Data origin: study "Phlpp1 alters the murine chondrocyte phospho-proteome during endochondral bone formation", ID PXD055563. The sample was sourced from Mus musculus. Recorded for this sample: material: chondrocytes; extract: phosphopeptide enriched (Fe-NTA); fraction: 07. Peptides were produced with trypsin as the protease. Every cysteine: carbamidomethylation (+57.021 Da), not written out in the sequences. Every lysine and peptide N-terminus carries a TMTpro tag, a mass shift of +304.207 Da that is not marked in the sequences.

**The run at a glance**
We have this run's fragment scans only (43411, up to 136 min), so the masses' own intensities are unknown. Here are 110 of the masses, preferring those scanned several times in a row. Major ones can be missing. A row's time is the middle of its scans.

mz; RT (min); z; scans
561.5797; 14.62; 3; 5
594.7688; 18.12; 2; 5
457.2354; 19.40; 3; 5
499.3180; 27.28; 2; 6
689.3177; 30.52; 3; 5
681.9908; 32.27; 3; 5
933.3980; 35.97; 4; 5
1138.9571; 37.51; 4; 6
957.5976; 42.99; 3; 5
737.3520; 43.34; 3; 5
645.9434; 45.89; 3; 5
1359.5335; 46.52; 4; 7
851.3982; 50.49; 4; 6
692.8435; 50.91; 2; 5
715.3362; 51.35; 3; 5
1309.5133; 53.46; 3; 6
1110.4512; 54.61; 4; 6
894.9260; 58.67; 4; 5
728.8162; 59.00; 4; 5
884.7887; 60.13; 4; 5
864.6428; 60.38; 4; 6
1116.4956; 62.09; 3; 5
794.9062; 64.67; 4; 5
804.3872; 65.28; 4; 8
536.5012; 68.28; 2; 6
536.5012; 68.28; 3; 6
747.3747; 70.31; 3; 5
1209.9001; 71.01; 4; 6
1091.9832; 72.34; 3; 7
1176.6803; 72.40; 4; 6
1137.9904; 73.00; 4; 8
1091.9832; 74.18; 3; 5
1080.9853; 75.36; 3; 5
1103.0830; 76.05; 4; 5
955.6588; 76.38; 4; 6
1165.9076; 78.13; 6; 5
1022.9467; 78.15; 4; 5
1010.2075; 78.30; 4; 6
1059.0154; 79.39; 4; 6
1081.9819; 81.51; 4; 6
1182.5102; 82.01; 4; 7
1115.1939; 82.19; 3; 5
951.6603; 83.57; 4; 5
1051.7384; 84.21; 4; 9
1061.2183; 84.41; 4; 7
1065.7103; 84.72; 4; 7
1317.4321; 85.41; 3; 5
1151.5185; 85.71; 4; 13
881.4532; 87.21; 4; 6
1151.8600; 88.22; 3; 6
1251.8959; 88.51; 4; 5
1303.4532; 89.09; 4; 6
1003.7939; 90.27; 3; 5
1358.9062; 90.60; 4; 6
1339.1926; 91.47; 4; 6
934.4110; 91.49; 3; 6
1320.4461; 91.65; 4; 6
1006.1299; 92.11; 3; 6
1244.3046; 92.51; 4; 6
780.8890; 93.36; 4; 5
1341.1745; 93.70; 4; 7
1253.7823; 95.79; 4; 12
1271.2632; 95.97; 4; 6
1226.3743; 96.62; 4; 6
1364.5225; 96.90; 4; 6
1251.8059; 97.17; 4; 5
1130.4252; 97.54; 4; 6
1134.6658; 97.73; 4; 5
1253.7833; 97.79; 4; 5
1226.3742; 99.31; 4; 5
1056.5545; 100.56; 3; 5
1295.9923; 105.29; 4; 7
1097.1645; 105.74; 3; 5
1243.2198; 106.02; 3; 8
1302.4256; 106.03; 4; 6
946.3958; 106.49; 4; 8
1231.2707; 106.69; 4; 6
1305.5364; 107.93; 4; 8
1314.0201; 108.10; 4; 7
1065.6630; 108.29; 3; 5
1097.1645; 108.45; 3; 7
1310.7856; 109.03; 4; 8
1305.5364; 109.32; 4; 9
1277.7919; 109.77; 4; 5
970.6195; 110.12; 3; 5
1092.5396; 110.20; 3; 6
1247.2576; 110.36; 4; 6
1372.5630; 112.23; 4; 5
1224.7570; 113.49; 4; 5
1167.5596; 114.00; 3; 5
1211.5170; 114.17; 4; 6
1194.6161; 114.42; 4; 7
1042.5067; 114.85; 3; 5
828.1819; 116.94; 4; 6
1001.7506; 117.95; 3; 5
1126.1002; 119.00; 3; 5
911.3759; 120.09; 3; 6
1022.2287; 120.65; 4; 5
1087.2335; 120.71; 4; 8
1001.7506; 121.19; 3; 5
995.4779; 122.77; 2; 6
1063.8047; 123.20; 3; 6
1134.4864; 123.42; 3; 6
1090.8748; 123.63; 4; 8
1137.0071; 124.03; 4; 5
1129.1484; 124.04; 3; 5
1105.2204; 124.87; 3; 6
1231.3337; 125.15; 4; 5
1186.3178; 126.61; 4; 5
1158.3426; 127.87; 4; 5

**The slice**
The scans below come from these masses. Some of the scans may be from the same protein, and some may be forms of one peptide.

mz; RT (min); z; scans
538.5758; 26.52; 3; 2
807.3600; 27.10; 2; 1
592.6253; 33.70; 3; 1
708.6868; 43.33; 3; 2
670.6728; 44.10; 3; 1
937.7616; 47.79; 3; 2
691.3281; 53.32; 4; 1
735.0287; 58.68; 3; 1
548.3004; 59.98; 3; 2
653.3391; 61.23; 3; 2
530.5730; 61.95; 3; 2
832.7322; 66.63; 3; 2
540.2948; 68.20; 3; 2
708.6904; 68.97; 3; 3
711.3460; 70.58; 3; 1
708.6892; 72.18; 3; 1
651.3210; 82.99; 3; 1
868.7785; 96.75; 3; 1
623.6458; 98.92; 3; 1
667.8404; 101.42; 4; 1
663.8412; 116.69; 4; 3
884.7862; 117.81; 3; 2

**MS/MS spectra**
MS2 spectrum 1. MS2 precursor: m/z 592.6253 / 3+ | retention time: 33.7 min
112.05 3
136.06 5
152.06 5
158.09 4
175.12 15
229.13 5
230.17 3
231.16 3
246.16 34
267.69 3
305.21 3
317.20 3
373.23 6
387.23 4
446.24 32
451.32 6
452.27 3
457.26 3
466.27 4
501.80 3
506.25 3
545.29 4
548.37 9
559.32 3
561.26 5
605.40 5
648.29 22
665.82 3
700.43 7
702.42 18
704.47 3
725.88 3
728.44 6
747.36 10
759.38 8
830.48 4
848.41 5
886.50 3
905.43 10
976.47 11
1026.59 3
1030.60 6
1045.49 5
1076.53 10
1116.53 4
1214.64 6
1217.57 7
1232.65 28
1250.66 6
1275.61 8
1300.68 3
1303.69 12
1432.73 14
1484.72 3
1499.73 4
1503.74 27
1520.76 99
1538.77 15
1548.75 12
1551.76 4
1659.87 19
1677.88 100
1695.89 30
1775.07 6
Assignments: y2 = 246.16 | y4 = 446.24 | b10-H3PO4 = 1232.65 | y6 = 648.29 | b4-H3PO4 = 702.42 | y1 = 175.12 | b12-H3PO4 = 1432.73 | b11-H3PO4 = 1303.69 | y10 = 976.47 | y9 = 905.43 | y7 = 747.36 | y13-H3PO4 = 1217.57 | b8-H3PO4 = 1030.60 | a3 = 605.40 | y2-NH3 = 229.13 | y5 = 561.26 | y11-H3PO4 = 1045.49 | y8 = 848.41 | y1-NH3 = 158.09 | b6-H3PO4 = 830.48 | y12-H3PO4 = 1116.53 | b5-H3PO4 2+ = 387.23 | b7-H3PO4 2+ = 466.27 | tag ion = 305.21 | b1 2+ = 231.16 | b3 2+ = 317.20 | b7-H2O 2+ = 506.25 | b9-H3PO4 2+ = 559.32 | b10 2+ = 665.82
Leading candidate: RTAS[+79.9663]AGTVSDAEAR (99%)

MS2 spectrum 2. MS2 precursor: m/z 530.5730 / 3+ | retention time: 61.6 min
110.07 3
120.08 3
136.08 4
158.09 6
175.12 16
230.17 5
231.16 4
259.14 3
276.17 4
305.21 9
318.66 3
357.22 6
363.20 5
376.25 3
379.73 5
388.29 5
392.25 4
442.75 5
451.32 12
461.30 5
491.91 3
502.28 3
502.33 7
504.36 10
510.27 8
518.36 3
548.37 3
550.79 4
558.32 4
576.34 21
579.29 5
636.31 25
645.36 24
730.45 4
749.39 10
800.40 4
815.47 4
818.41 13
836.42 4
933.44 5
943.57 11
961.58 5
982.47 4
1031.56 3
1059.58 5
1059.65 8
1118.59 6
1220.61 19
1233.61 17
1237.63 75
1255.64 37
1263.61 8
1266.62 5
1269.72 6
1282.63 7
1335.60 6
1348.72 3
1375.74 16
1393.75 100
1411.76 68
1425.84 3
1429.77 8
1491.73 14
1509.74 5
Assignments: y6-H3PO4 = 636.31 | b3-H3PO4 = 645.36 | b2 = 576.34 | y1 = 175.12 | y7-H3PO4 = 749.39 | tag ion = 305.21 | y4 = 510.27 | y1-NH3 = 158.09 | y5-H3PO4 = 579.29 | b4-H3PO4 2+ = 379.73 | y3 = 363.20 | b6-H3PO4 = 982.47 | y2 = 276.17 | b1 2+ = 231.16 | b5-H3PO4 = 815.47 | imm(F) = 120.08 | y6-H3PO4 2+ = 318.66 | y2-NH3 = 259.14
Leading candidate: RDS[+79.9663]LGS[+79.9663]FSTR (99%)

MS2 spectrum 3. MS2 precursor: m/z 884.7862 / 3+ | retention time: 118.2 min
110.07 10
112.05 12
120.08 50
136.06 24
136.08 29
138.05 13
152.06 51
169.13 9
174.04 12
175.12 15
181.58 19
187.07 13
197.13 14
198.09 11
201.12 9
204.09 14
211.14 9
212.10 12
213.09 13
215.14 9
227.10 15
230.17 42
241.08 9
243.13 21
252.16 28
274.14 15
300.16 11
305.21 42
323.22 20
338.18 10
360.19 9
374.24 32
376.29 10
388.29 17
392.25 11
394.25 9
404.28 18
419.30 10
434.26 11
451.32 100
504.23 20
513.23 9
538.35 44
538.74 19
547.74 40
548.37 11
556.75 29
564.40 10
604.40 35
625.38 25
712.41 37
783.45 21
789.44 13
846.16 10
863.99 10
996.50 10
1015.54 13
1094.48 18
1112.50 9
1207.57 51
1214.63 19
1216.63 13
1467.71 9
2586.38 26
Assignments: y1 = 451.32 | b9-H2O = 1207.57 | y2 = 538.35 | tag ion = 305.21 | y4 = 712.41 | y3 = 625.38 | y5 = 783.45 | b8-H2O = 1094.48 | y7 = 1015.54 | b1 = 392.25 | internal-LEG = 300.16 | b8 = 1112.50 | b11 = 1467.71
Leading candidate: SPPS[+79.9663]GSQSLLEGIMTASSSK (45%) / SPPSGS[+79.9663]QSLLEGIMTASSSK (40%)

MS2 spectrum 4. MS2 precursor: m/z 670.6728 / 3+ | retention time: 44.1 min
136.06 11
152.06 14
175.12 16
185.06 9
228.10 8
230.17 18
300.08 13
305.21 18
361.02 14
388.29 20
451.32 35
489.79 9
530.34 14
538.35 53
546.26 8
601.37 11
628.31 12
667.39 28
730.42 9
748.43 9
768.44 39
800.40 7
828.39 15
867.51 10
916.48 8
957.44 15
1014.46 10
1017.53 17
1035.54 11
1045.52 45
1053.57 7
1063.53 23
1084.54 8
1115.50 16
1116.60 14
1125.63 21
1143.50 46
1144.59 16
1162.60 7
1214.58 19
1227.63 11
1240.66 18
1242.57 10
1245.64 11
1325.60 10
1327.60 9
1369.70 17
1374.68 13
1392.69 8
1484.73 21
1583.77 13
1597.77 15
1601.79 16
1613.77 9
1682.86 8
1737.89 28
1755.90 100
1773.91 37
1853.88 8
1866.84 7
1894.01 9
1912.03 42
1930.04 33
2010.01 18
Assignments: y2 = 538.35 | b7 = 1143.50 | b7-H3PO4 = 1045.52 | y4 = 768.44 | y1 = 451.32 | y3 = 667.39 | a8 = 1214.58 | tag ion = 305.21 | prec = 2010.01 | a7 = 1115.50 | b8-H3PO4 = 1144.59 | b5 = 957.44 | b4 = 828.39 | b2-H3PO4 = 530.34 | b10-H3PO4 = 1374.68 | b2 = 628.31 | b9-H3PO4 = 1245.64 | b3-H3PO4 = 601.37 | y5 = 867.51 | b6 = 1014.46 | b9-H2O = 1325.60 | b8 = 1242.57 | b4-H3PO4 = 730.42 | b6-H3PO4 = 916.48 | a4 = 800.40 | y7 = 1053.57
Leading candidate: RS[+79.9663]AEEGEVTESK (99%)

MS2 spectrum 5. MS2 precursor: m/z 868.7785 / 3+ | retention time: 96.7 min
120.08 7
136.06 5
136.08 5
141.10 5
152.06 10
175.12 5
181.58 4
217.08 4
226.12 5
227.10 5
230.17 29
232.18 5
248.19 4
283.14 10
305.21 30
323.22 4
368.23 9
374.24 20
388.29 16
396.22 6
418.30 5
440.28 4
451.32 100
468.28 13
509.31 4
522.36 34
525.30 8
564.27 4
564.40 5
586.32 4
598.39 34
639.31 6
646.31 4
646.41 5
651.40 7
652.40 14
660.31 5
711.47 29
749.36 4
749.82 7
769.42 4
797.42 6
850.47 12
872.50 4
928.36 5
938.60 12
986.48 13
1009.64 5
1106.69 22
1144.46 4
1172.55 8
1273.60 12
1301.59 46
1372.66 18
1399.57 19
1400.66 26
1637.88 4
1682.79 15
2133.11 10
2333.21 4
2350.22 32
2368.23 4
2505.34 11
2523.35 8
Assignments: y1 = 451.32 | b9-H3PO4 = 1301.59 | y2 = 598.39 | tag ion = 305.21 | y3 = 711.47 | b10-H3PO4 = 1400.66 | y8 = 1106.69 | b9 = 1399.57 | b14-H3PO4 = 1682.79 | b6-H3PO4 = 986.48 | y6 = 938.60 | internal-PAGG = 283.14 | y17 = 2133.11 | b8-H3PO4 = 1172.55 | imm(F) = 120.08 | b10 2+ = 749.82 | internal-PAGGI = 396.22 | internal-PAG = 226.12 | y7 = 1009.64 | b11-H3PO4 2+ = 749.36 | b3-H3PO4 = 586.32 | internal-PAGGIL = 509.31
Leading candidate: S[+79.9663]PDREDGEEVPAGGILFK (99%)

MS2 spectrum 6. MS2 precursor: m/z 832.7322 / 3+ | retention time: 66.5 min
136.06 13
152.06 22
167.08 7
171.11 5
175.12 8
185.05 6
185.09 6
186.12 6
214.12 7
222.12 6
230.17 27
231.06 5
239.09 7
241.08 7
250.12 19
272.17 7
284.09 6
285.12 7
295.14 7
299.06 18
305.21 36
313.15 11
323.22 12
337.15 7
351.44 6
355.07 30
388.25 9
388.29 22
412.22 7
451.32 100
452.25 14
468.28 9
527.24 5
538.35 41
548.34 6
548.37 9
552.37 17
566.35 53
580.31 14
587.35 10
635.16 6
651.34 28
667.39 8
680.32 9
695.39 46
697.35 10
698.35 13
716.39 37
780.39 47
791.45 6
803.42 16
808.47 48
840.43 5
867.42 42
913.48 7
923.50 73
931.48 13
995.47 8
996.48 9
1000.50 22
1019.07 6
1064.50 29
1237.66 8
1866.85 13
Assignments: y1 = 451.32 | y5 = 923.50 | y2 = 566.35 | y4 = 808.47 | b4 = 780.39 | y3 = 695.39 | b5 = 867.42 | b4-CH4SO = 716.39 | tag ion = 305.21 | b7-H3PO4 = 1064.50 | b3 = 651.34 | b5-CH4SO = 803.42 | b1 = 452.25 | b2 = 580.31 | b6-CH4SO = 931.48 | internal-PTN = 313.15 | b3-CH4SO = 587.35 | b6 13C = 996.48 | b6 = 995.47 | y8 = 1237.66 | internal-NV = 214.12 | internal-PTNV = 412.22 | internal-PTN-H2O = 295.14 | internal-NV-CO = 186.12 | y4-NH3 = 791.45 | internal-PTNVD = 527.24
Leading candidate: M[+15.9949]QAESQS[+79.9663]PTNVDLEDK (98%)

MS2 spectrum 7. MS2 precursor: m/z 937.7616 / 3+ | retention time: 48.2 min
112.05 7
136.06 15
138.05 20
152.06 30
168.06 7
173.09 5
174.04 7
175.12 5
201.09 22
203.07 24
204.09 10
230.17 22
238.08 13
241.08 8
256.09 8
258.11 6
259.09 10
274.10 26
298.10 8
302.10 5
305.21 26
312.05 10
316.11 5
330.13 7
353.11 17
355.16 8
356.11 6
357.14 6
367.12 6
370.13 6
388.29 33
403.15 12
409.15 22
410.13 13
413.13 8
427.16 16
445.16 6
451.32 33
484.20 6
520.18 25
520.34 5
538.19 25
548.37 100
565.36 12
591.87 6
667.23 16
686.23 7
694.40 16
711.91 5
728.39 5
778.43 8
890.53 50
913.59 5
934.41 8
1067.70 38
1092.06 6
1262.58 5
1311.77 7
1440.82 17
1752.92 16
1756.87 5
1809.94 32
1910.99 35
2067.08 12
Assignments: no assignments
Leading candidate: none found

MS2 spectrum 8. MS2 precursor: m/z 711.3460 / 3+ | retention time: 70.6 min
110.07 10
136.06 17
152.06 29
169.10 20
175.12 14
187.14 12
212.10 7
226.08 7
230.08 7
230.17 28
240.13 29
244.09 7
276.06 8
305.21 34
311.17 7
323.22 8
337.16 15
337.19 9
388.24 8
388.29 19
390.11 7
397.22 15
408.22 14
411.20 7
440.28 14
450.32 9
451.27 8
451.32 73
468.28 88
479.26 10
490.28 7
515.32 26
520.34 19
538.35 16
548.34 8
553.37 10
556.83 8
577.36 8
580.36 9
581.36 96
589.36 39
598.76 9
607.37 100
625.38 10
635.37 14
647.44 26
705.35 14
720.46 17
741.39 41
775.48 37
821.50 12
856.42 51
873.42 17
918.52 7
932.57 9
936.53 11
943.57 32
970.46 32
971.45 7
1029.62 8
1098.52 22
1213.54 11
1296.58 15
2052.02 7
Assignments: y3-H3PO4 = 607.37 | b2 = 581.36 | b1 = 468.28 | y1 = 451.32 | b4 = 856.42 | b3 = 741.39 | tag ion = 305.21 | b5 = 970.46 | b6 = 1098.52 | y2-H2O = 520.34 | y4-H3PO4 = 720.46 | y2 = 538.35 | b8-H2O = 1296.58 | y3 = 705.35 | a1 = 440.28 | y5-H3PO4 = 821.50 | b7 = 1213.54 | y6-H3PO4 = 936.53 | a2 = 553.37 | internal-CD = 276.06 | internal-DN = 230.08 | internal-CDN = 390.11 | internal-QD = 244.09
Leading candidate: YICDNQDTIS[+79.9663]SK (80%) / YICDNQDTISS[+79.9663]K (15%)

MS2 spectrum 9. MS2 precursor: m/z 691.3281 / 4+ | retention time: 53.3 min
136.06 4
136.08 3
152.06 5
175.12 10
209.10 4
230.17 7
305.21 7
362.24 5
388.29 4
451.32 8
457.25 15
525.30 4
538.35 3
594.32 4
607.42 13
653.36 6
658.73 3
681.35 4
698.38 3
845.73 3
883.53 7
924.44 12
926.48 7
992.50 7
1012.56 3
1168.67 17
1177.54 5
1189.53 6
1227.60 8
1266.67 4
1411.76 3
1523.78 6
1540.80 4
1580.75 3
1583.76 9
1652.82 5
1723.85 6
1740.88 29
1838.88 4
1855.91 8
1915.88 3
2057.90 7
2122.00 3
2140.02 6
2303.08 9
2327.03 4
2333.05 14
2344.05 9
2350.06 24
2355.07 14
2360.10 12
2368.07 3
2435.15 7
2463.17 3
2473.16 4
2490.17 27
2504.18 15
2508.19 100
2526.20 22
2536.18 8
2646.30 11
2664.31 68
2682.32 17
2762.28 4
Assignments: y11 = 1740.88 | y6 = 1168.67 | y2 = 607.42 | b6-H3PO4 = 924.44 | y1 = 175.12 | y16-H3PO4 = 2303.08 | y12 = 1855.91 | y4 = 883.53 | b15-H3PO4 = 2057.90 | tag ion = 305.21 | y9-NH3 = 1523.78 | y15-H3PO4 = 2140.02 | y11-NH3 = 1723.85 | b1 = 362.24 | y10-NH3 = 1652.82 | y9 = 1540.80 | y12-NH3 = 1838.88 | b3-H3PO4 = 594.32 | prec = 2762.28 | b4-H3PO4 = 681.35 | y7-NH3 = 1266.67 | b2 = 525.30 | y8 = 1411.76 | imm(Y) = 136.08
Leading candidate: GYS[+79.9663]SQDAEEQDREFEKR (80%) / GYSS[+79.9663]QDAEEQDREFEKR (15%)

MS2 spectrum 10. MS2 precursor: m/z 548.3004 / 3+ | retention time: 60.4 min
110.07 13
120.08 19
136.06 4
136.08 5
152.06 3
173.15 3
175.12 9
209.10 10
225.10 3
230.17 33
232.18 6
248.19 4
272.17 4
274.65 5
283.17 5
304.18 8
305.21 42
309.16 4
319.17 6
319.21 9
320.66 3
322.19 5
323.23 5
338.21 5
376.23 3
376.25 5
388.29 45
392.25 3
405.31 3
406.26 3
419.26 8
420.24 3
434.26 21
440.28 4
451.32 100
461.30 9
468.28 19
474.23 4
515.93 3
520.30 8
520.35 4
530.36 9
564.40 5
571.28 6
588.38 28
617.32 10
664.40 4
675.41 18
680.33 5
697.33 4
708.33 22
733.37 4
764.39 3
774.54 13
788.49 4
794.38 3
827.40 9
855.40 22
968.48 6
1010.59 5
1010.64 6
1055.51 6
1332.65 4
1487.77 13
Assignments: y1 = 451.32 | tag ion = 305.21 | y2 = 588.38 | b3 = 708.33 | b4 = 855.40 | imm(F) = 120.08 | y3 = 675.41 | imm(H) = 110.07 | a4 = 827.40 | b1 = 419.26 | a2 = 520.30 | b5 = 968.48 | b6 = 1055.51 | y3 2+ = 338.21 | a3 = 680.33 | y4 = 788.49 | internal-SH = 225.10
Leading candidate: NECFLSHK (99%)

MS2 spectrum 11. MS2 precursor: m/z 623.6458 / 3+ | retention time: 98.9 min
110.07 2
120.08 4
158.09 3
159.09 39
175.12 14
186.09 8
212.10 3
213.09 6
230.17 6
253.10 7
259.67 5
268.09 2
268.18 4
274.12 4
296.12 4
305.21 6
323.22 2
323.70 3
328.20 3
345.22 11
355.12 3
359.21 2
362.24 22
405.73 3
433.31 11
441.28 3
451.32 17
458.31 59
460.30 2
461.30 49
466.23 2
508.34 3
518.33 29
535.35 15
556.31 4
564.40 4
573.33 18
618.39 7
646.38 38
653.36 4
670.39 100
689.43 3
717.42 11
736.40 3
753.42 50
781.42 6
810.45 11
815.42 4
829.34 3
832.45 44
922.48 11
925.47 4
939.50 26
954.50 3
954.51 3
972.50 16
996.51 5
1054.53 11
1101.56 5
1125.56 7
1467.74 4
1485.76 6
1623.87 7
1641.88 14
Assignments: y6 = 670.39 | y4 = 458.31 | y7-H3PO4 = 753.42 | b2 = 461.30 | b6 = 832.45 | imm(W) = 159.09 | b4 = 646.38 | b3 = 518.33 | y8-H3PO4 = 939.50 | b1 = 362.24 | y5 = 573.33 | y1 = 175.12 | a2 = 433.31 | y3 = 345.22 | b5 = 717.42 | y9-H3PO4 = 1054.53 | internal-GQ = 186.09 | a4 = 618.39 | y10-H3PO4 = 1125.56 | tag ion = 305.21 | internal-PD = 213.09 | b8-H3PO4 = 1101.56 | y5-NH3 = 556.31 | y6-NH3 = 653.36 | b6-NH3 = 815.42 | y4-NH3 = 441.28 | a5 = 689.43 | y1-NH3 = 158.09 | y3-NH3 = 328.20
Leading candidate: GVGQADWT[+79.9663]PDLGLR (99%)

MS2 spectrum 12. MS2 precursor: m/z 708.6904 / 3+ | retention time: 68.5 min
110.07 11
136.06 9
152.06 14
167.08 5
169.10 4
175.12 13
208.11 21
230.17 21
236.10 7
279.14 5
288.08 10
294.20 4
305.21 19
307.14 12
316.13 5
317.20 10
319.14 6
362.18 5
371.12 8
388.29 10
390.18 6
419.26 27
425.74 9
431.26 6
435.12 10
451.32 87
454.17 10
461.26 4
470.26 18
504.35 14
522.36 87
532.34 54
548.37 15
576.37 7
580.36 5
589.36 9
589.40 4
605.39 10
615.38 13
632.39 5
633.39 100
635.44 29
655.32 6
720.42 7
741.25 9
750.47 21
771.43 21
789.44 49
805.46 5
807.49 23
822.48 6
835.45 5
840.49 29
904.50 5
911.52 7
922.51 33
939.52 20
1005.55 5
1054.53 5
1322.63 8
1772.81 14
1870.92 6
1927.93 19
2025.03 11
Assignments: b3 = 633.39 | y2 = 522.36 | y1 = 451.32 | b2 = 532.34 | b5-H3PO4 = 789.44 | y6 = 922.51 | y3 = 635.44 | b1 = 419.26 | y5 = 807.49 | y4 = 750.47 | tag ion = 305.21 | a2 = 504.35 | b3-H2O = 615.38 | internal-N[+0.9840]GD = 288.08 | internal-M[+15.9949]N[+0.9840]GD = 435.12 | a3 = 605.39 | b4 = 720.42 | internal-PAM[+15.9949] = 316.13 | y7-CH4SO = 1005.55 | y6-H2O = 904.50 | internal-PA = 169.10
Leading candidate: NLTSS[+79.9663]PAM[+15.9949]N[+0.9840]GDLAK (90%)

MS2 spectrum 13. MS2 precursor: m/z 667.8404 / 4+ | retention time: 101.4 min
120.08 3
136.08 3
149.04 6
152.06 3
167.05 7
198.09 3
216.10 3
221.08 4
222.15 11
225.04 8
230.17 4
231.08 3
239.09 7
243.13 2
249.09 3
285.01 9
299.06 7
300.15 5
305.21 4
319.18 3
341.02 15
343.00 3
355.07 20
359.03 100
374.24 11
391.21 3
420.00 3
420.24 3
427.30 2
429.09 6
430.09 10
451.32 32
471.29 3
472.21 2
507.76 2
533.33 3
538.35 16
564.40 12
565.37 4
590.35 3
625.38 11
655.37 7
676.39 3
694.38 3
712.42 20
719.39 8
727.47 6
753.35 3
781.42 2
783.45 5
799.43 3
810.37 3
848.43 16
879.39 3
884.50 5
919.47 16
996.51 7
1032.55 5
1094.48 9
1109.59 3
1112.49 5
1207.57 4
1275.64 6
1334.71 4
Assignments: y1 = 451.32 | y4 = 712.42 | y2 = 538.35 | y3 = 625.38 | b8-H2O = 1094.48 | b4-H3PO4 = 655.37 | b8 = 1112.49 | y6 = 884.50 | y5 = 783.45 | internal-LEG = 300.15 | b9-H2O = 1207.57 | tag ion = 305.21 | b6-H3PO4 = 799.43 | b6-H2O = 879.39 | b2-H3PO4 = 471.29 | b5 = 810.37 | b4 = 753.35 | y7-NH3 2+ = 507.76 | b1 = 472.21
Leading candidate: S[+79.9663]PPSGSQSLLEGIM[+15.9949]TASSSK (98%)
Likely interfering peptide: DLGEEALNEYLK, charge 3, m/z 668.04; its peaks: b2 = 533.33 | y2 = 564.40 | b3 = 590.35 | b4 = 719.39 | y3 = 727.47 | b5 = 848.43 | b6 = 919.47 | b7 = 1032.55 | b9 = 1275.64

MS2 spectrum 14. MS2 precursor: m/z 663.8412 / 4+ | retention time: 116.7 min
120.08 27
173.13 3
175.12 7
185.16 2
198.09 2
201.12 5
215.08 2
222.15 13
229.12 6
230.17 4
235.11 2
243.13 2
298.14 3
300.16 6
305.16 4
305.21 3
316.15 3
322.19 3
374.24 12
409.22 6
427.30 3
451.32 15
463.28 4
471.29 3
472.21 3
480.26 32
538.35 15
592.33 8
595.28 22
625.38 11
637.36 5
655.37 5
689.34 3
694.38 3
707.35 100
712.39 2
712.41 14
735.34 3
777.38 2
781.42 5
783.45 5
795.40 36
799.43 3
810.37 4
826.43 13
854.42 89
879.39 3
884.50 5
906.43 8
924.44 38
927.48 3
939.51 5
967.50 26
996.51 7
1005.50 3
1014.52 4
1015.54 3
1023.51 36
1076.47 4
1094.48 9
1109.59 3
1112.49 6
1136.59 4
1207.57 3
Relative to scan 13, the neutral mass is about 16.00 Da lighter. Shared peaks include that scan's b5, b8, y1, y2, y3, y4, y5 and y6.
Assignments: y2 = 538.35 | y1 = 451.32 | y4 = 712.41 | y3 = 625.38 | b8-H2O = 1094.48 | b8 = 1112.49 | y5 = 783.45 | b4-H3PO4 = 655.37 | y6 = 884.50 | b5 = 810.37 | b8-H3PO4 = 1014.52 | tag ion = 305.21 | b1 = 472.21 | b9-H2O = 1207.57 | y7 = 1015.54 | b2-H3PO4 = 471.29 | b6-H2O = 879.39 | b6-H3PO4 = 799.43 | b7-H3PO4 = 927.48 | b4-H2O = 735.34 | b5-H3PO4 = 712.39
Leading candidate: S[+79.9663]PPSGSQSLLEGIMTASSSK (99%)

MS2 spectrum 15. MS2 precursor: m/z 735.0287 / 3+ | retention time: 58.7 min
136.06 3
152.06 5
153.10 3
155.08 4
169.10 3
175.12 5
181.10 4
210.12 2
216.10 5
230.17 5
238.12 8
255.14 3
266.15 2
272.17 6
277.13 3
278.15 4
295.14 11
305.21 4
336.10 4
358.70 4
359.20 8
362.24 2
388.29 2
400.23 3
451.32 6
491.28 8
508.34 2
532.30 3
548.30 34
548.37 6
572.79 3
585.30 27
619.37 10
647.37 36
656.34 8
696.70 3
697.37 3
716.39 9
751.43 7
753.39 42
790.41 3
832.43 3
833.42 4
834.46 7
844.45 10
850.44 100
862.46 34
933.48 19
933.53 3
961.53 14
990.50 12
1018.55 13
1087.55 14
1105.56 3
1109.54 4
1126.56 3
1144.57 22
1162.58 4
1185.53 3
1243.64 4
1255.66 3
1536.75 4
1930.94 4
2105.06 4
Assignments: y8 = 850.44 | y7 = 753.39 | b4 = 647.37 | b3 = 548.30 | b6 = 862.46 | y5 = 585.30 | y12-H3PO4 = 1144.57 | y9-H3PO4 = 933.48 | b7 = 961.53 | y11-H3PO4 = 1087.55 | b8 = 1018.55 | y10-H3PO4 = 990.50 | a4 = 619.37 | b6-H2O = 844.45 | b5-H2O = 716.39 | y6 = 656.34 | y3 = 359.20 | b2 = 491.28 | a6 = 834.46 | y2 = 272.17 | internal-SQ = 216.10 | y1 = 175.12 | tag ion = 305.21 | y13-H3PO4 = 1243.64 | internal-GP = 155.08 | internal-PGT[+79.9663] = 336.10 | y8-NH3 = 833.42 | y12-H3PO4 2+ = 572.79 | y11 = 1185.53 | b11-H3PO4 = 1255.66 | y8-H2O = 832.43 | a7 = 933.53 | y2-NH3 = 255.14 | internal-PA = 169.10 | b1 = 362.24 | internal-PPA = 266.15
Leading candidate: GEGVSQVGPGT[+79.9663]PPAPESPR (99%)

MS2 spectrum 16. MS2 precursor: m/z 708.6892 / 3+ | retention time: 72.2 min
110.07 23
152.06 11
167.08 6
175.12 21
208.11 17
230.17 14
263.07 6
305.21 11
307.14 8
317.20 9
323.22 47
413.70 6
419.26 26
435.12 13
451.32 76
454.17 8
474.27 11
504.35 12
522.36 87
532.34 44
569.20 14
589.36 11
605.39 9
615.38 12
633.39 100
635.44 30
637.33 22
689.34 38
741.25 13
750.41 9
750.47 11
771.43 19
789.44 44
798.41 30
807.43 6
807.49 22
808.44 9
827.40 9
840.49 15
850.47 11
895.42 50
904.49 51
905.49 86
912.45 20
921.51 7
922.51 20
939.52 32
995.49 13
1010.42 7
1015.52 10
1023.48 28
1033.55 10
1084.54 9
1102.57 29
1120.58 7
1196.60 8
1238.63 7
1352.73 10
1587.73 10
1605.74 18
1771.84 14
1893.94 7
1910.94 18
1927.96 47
Same precursor as scan 12, but 4 min later. Shared peaks include scan 12's b2, b3, y1, y2, y3, y4, y5 and y6.
Assignments: b3 = 633.39 | y2 = 522.36 | y6-NH3 = 905.49 | y1 = 451.32 | b2 = 532.34 | b5-H3PO4 = 789.44 | y3 = 635.44 | b1 = 419.26 | y5 = 807.49 | y6 = 922.51 | internal-M[+15.9949]N[+0.9840]GD = 435.12 | b3-H2O = 615.38 | a2 = 504.35 | y4 = 750.47 | tag ion = 305.21 | a3 = 605.39 | internal-M[+15.9949]N[+0.9840] = 263.07
Leading candidate: NLTSS[+79.9663]PAM[+15.9949]N[+0.9840]GDLAK (90%)

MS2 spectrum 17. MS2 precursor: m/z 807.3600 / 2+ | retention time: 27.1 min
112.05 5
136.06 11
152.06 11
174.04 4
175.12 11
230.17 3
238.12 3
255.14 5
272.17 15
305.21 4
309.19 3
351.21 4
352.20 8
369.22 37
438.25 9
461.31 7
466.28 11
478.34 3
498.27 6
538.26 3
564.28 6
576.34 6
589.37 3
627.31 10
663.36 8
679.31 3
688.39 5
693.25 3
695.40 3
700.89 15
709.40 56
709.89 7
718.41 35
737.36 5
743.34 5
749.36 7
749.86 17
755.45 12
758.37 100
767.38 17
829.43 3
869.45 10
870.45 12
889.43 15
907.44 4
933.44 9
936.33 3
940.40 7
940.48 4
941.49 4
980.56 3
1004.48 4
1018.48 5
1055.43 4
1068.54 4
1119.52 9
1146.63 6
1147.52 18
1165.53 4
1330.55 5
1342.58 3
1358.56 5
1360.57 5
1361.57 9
Assignments: prec-H3PO4 2+ = 758.37 | y3 = 369.22 | b7-H3PO4 = 1147.52 | y2 = 272.17 | b5-H3PO4 = 889.43 | y1 = 175.12 | y5 = 627.31 | y3-NH3 = 352.20 | y8-H3PO4 = 940.40 | b1 = 461.31 | b2 = 576.34 | y4 = 498.27 | b6-H3PO4 = 1018.48 | y2-NH3 = 255.14 | y3-H2O = 351.21 | tag ion = 305.21 | y9-H3PO4 = 1055.43
Leading candidate: RDES[+79.9663]DEEPPR (99%)

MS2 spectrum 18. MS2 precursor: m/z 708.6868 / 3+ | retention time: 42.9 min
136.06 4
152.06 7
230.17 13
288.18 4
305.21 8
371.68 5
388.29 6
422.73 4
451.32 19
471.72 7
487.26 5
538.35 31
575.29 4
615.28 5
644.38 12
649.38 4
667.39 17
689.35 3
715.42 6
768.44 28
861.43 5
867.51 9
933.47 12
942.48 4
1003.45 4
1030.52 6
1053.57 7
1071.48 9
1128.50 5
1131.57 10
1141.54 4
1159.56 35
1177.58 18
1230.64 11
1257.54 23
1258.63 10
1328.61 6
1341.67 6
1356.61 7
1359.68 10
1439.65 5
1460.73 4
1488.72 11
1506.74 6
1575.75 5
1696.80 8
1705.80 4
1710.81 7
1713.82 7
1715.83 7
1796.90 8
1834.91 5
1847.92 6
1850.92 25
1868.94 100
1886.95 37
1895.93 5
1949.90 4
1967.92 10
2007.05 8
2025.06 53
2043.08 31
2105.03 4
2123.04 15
Against scan 4, this peptide measures about 114.04 Da heavier. Recurring here: that scan's y1, y2, y3, y4, y5 and y7. Shifted by that mass: that scan's b5 to 1071.48 (b6 here), b6 to 1128.50 (b7 here), b7 to 1257.54 (b8 here), b8 to 1356.61 (b9 here).
Assignments: b8-H3PO4 = 1159.56 | y2 = 538.35 | y4 = 768.44 | b8 = 1257.54 | y1 = 451.32 | y3 = 667.39 | b3-H3PO4 = 644.38 | b11-H3PO4 = 1488.72 | b10-H3PO4 = 1359.68 | b9-H3PO4 = 1258.63 | b6 = 1071.48 | y5 = 867.51 | tag ion = 305.21 | y7 = 1053.57 | b5 2+ = 471.72 | b9 = 1356.61 | b7-H3PO4 = 1030.52 | a9 = 1328.61 | b4-H3PO4 = 715.42 | b6-H3PO4 2+ = 487.26 | b10-H2O = 1439.65 | b12-H3PO4 = 1575.75 | b7 = 1128.50 | b3 2+ = 371.68 | b5-H3PO4 2+ = 422.73 | b2 2+ = 288.18 | y12 = 1705.80 | y3-H2O = 649.38
Leading candidate: NRS[+79.9663]AEEGEVTESK (99%)

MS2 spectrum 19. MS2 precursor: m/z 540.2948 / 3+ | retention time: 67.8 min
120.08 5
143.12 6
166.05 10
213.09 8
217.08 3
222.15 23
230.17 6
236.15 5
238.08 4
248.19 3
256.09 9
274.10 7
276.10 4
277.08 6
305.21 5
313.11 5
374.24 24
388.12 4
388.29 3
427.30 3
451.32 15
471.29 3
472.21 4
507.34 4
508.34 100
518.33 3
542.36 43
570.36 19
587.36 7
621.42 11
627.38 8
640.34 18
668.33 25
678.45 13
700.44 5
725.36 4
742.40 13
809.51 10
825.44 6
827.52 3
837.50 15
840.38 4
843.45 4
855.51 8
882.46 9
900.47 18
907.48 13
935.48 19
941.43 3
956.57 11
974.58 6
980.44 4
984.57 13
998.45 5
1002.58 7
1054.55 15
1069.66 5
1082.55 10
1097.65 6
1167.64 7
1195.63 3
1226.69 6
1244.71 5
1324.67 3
Assignments: y2 = 508.34 | b3 = 668.33 | b3-H3PO4 = 570.36 | b7-H3PO4 = 900.47 | a3 = 640.34 | y1 = 451.32 | b5-H3PO4 = 742.40 | y4 = 678.45 | y3 = 621.42 | internal-GDT-H2O = 256.09 | b4-H3PO4 = 627.38 | internal-GDT = 274.10 | tag ion = 305.21 | b7 = 998.45 | b6-H3PO4 = 843.45 | b5 = 840.38 | b4 = 725.36 | b7-H2O = 980.44 | b1 = 472.21 | internal-DT = 217.08 | b2-H3PO4 = 471.29 | b6 = 941.43
Leading candidate: S[+79.9663]PVGDTGLGK (99%)

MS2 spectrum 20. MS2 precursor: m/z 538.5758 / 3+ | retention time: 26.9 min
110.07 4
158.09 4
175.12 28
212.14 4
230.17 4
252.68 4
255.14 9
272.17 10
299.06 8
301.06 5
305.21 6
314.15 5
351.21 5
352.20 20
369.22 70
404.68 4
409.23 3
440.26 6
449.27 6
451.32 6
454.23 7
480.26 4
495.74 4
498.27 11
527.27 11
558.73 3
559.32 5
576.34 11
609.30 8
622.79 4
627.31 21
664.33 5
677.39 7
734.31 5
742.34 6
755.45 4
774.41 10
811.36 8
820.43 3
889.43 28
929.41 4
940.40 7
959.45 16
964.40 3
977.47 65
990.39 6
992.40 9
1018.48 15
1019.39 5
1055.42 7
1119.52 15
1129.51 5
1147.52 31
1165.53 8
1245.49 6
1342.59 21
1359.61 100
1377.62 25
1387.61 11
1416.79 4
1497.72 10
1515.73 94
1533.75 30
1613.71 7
Same neutral mass as scan 17, at another charge and at about the same time. Recurring here: that scan's b2, y1, y2, y3, y4 and y5.
Assignments: y3 = 369.22 | b7-H3PO4 = 1147.52 | b5-H3PO4 = 889.43 | y1 = 175.12 | y5 = 627.31 | y3-NH3 = 352.20 | b6-H3PO4 = 1018.48 | y4 = 498.27 | b2 = 576.34 | b4-H3PO4 = 774.41 | y2 = 272.17 | y2-NH3 = 255.14 | y7-H3PO4 = 811.36 | y5-H2O = 609.30 | y9-H3PO4 = 1055.42 | a3 = 677.39 | y8-H3PO4 = 940.40 | prec = 1613.71 | y6 = 742.34 | b7 = 1245.49 | tag ion = 305.21 | y3-H2O = 351.21 | b2-NH3 = 559.32 | y1-NH3 = 158.09 | b8-H3PO4 2+ = 622.79 | y4-H2O = 480.26 | b6 2+ = 558.73
Leading candidate: RDES[+79.9663]DEEPPR (99%)

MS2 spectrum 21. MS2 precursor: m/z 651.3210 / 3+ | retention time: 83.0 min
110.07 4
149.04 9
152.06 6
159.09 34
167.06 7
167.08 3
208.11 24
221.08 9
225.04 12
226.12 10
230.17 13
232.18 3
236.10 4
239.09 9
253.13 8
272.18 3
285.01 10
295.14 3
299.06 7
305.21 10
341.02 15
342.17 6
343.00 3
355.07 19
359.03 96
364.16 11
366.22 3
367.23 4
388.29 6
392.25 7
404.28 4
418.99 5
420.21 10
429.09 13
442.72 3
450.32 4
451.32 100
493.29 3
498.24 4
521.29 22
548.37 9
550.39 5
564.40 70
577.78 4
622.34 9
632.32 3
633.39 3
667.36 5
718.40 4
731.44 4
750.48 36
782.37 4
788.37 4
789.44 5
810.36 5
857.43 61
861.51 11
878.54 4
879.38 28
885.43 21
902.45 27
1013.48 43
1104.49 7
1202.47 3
Assignments: y1 = 451.32 | y2 = 564.40 | y3 = 750.48 | imm(W) = 159.09 | b5-H3PO4 = 879.38 | b2 = 521.29 | y4-NH3 = 861.51 | tag ion = 305.21 | a3 = 622.34 | b7-H3PO4 = 1104.49 | b1 = 392.25 | b4 = 810.36 | y3-NH3 2+ = 367.23 | a4 = 782.37 | y4 = 878.54 | b3-H2O = 632.32 | b7 = 1202.47 | a2 = 493.29
Leading candidate: SEECS[+79.9663]PQWLK (99%)

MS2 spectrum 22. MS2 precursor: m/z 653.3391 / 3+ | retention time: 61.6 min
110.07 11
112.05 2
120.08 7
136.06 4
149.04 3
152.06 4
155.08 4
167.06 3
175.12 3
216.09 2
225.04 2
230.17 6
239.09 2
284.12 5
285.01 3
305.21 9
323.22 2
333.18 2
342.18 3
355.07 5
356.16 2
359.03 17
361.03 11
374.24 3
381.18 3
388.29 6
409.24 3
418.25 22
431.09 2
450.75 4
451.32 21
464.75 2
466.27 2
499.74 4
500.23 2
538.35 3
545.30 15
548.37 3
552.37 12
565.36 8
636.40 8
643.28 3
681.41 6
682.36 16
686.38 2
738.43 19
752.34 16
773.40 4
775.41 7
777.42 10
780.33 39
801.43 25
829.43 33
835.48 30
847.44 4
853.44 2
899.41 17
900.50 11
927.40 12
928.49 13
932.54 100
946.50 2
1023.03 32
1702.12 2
Assignments: y6 = 932.54 | b5 = 780.33 | b6-H3PO4 = 829.43 | y5 = 835.48 | y5 2+ = 418.25 | y1 = 451.32 | y4 = 738.43 | a6 = 899.41 | a5 = 752.34 | b5-H3PO4 = 682.36 | b4-H3PO4 = 545.30 | b7-H3PO4 = 928.49 | y2 = 552.37 | b6 = 927.40 | imm(H) = 110.07 | tag ion = 305.21 | imm(F) = 120.08 | y3 = 681.41 | internal-PGE = 284.12 | internal-PG = 155.08 | b4 = 643.28 | internal-PPGE = 381.18 | y5-H2O 2+ = 409.24 | b7-H3PO4 2+ = 464.75
Leading candidate: S[+79.9663]GGGHFVPPGETK (99%)

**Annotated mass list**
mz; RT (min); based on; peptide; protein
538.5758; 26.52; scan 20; RDES[+79.9663]DEEPPR; RIKEN cDNA 2900026A02 gene (A0A1B0GR85)
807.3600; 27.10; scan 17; RDES[+79.9663]DEEPPR; RIKEN cDNA 2900026A02 gene (A0A1B0GR85)
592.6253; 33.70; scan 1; RTAS[+79.9663]AGTVSDAEAR; Raph1
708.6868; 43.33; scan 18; NRS[+79.9663]AEEGEVTESK; Tnks1bp1
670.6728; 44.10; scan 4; RS[+79.9663]AEEGEVTESK; Tnks1bp1
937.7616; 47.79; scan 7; unknown; -
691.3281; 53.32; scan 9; GYS[+79.9663]SQDAEEQDREFEKR (site uncertain); Tnks1bp1
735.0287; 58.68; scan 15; GEGVSQVGPGT[+79.9663]PPAPESPR; Tnks1bp1
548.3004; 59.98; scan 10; NECFLSHK; ALB of Bos taurus, a contaminant
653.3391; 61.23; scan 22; S[+79.9663]GGGHFVPPGETK; Tnks1bp1
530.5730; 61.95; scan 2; RDS[+79.9663]LGS[+79.9663]FSTR; Tnks1bp1
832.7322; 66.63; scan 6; M[+15.9949]QAESQS[+79.9663]PTNVDLEDK; Tnks1bp1
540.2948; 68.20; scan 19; S[+79.9663]PVGDTGLGK; Tnks1bp1
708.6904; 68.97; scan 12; NLTSS[+79.9663]PAM[+15.9949]N[+0.9840]GDLAK; Tnks1bp1
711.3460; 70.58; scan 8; YICDNQDTIS[+79.9663]SK (site uncertain); ALB of Bos taurus, a contaminant
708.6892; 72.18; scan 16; NLTSS[+79.9663]PAM[+15.9949]N[+0.9840]GDLAK; Tnks1bp1
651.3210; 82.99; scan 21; SEECS[+79.9663]PQWLK; RIKEN cDNA 2900026A02 gene (A0A1B0GR85)
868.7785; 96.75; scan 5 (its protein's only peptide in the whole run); S[+79.9663]PDREDGEEVPAGGILFK; Synm (rests on one peptide)
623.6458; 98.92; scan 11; GVGQADWT[+79.9663]PDLGLR; Tnks1bp1
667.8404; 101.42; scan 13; S[+79.9663]PPSGSQSLLEGIM[+15.9949]TASSSK; Tnks1bp1
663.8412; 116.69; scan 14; S[+79.9663]PPSGSQSLLEGIMTASSSK; Tnks1bp1
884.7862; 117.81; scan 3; SPPS[+79.9663]GSQSLLEGIMTASSSK (site uncertain); Tnks1bp1

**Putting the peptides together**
- Scans 2, 3, 4, 6, 9, 11, 12, 13, 14, 15, 16, 18, 19 and 22: 11 peptides of 182 kDa tankyrase-1-binding protein (Tnks1bp1, P58871). These scans cover residues 243-256, 523-541, 763-772, 864-873, 909-925, 1057-1072, 1136-1148, 1268-1281, 1437-1456 and 1655-1667 of its 1720 residues.
- Scans 8 and 10: 2 peptides of Albumin (ALB, P02769, Bos taurus), a common contaminant. These scans cover residues 123-130 and 286-297 of its 607 residues.
- Scans 17, 20 and 21: 2 peptides of RIKEN cDNA 2900026A02 gene (2900026A02Rik, A0A1B0GR85). These scans cover residues 1661-1670 and 1743-1752 of its 1767 residues.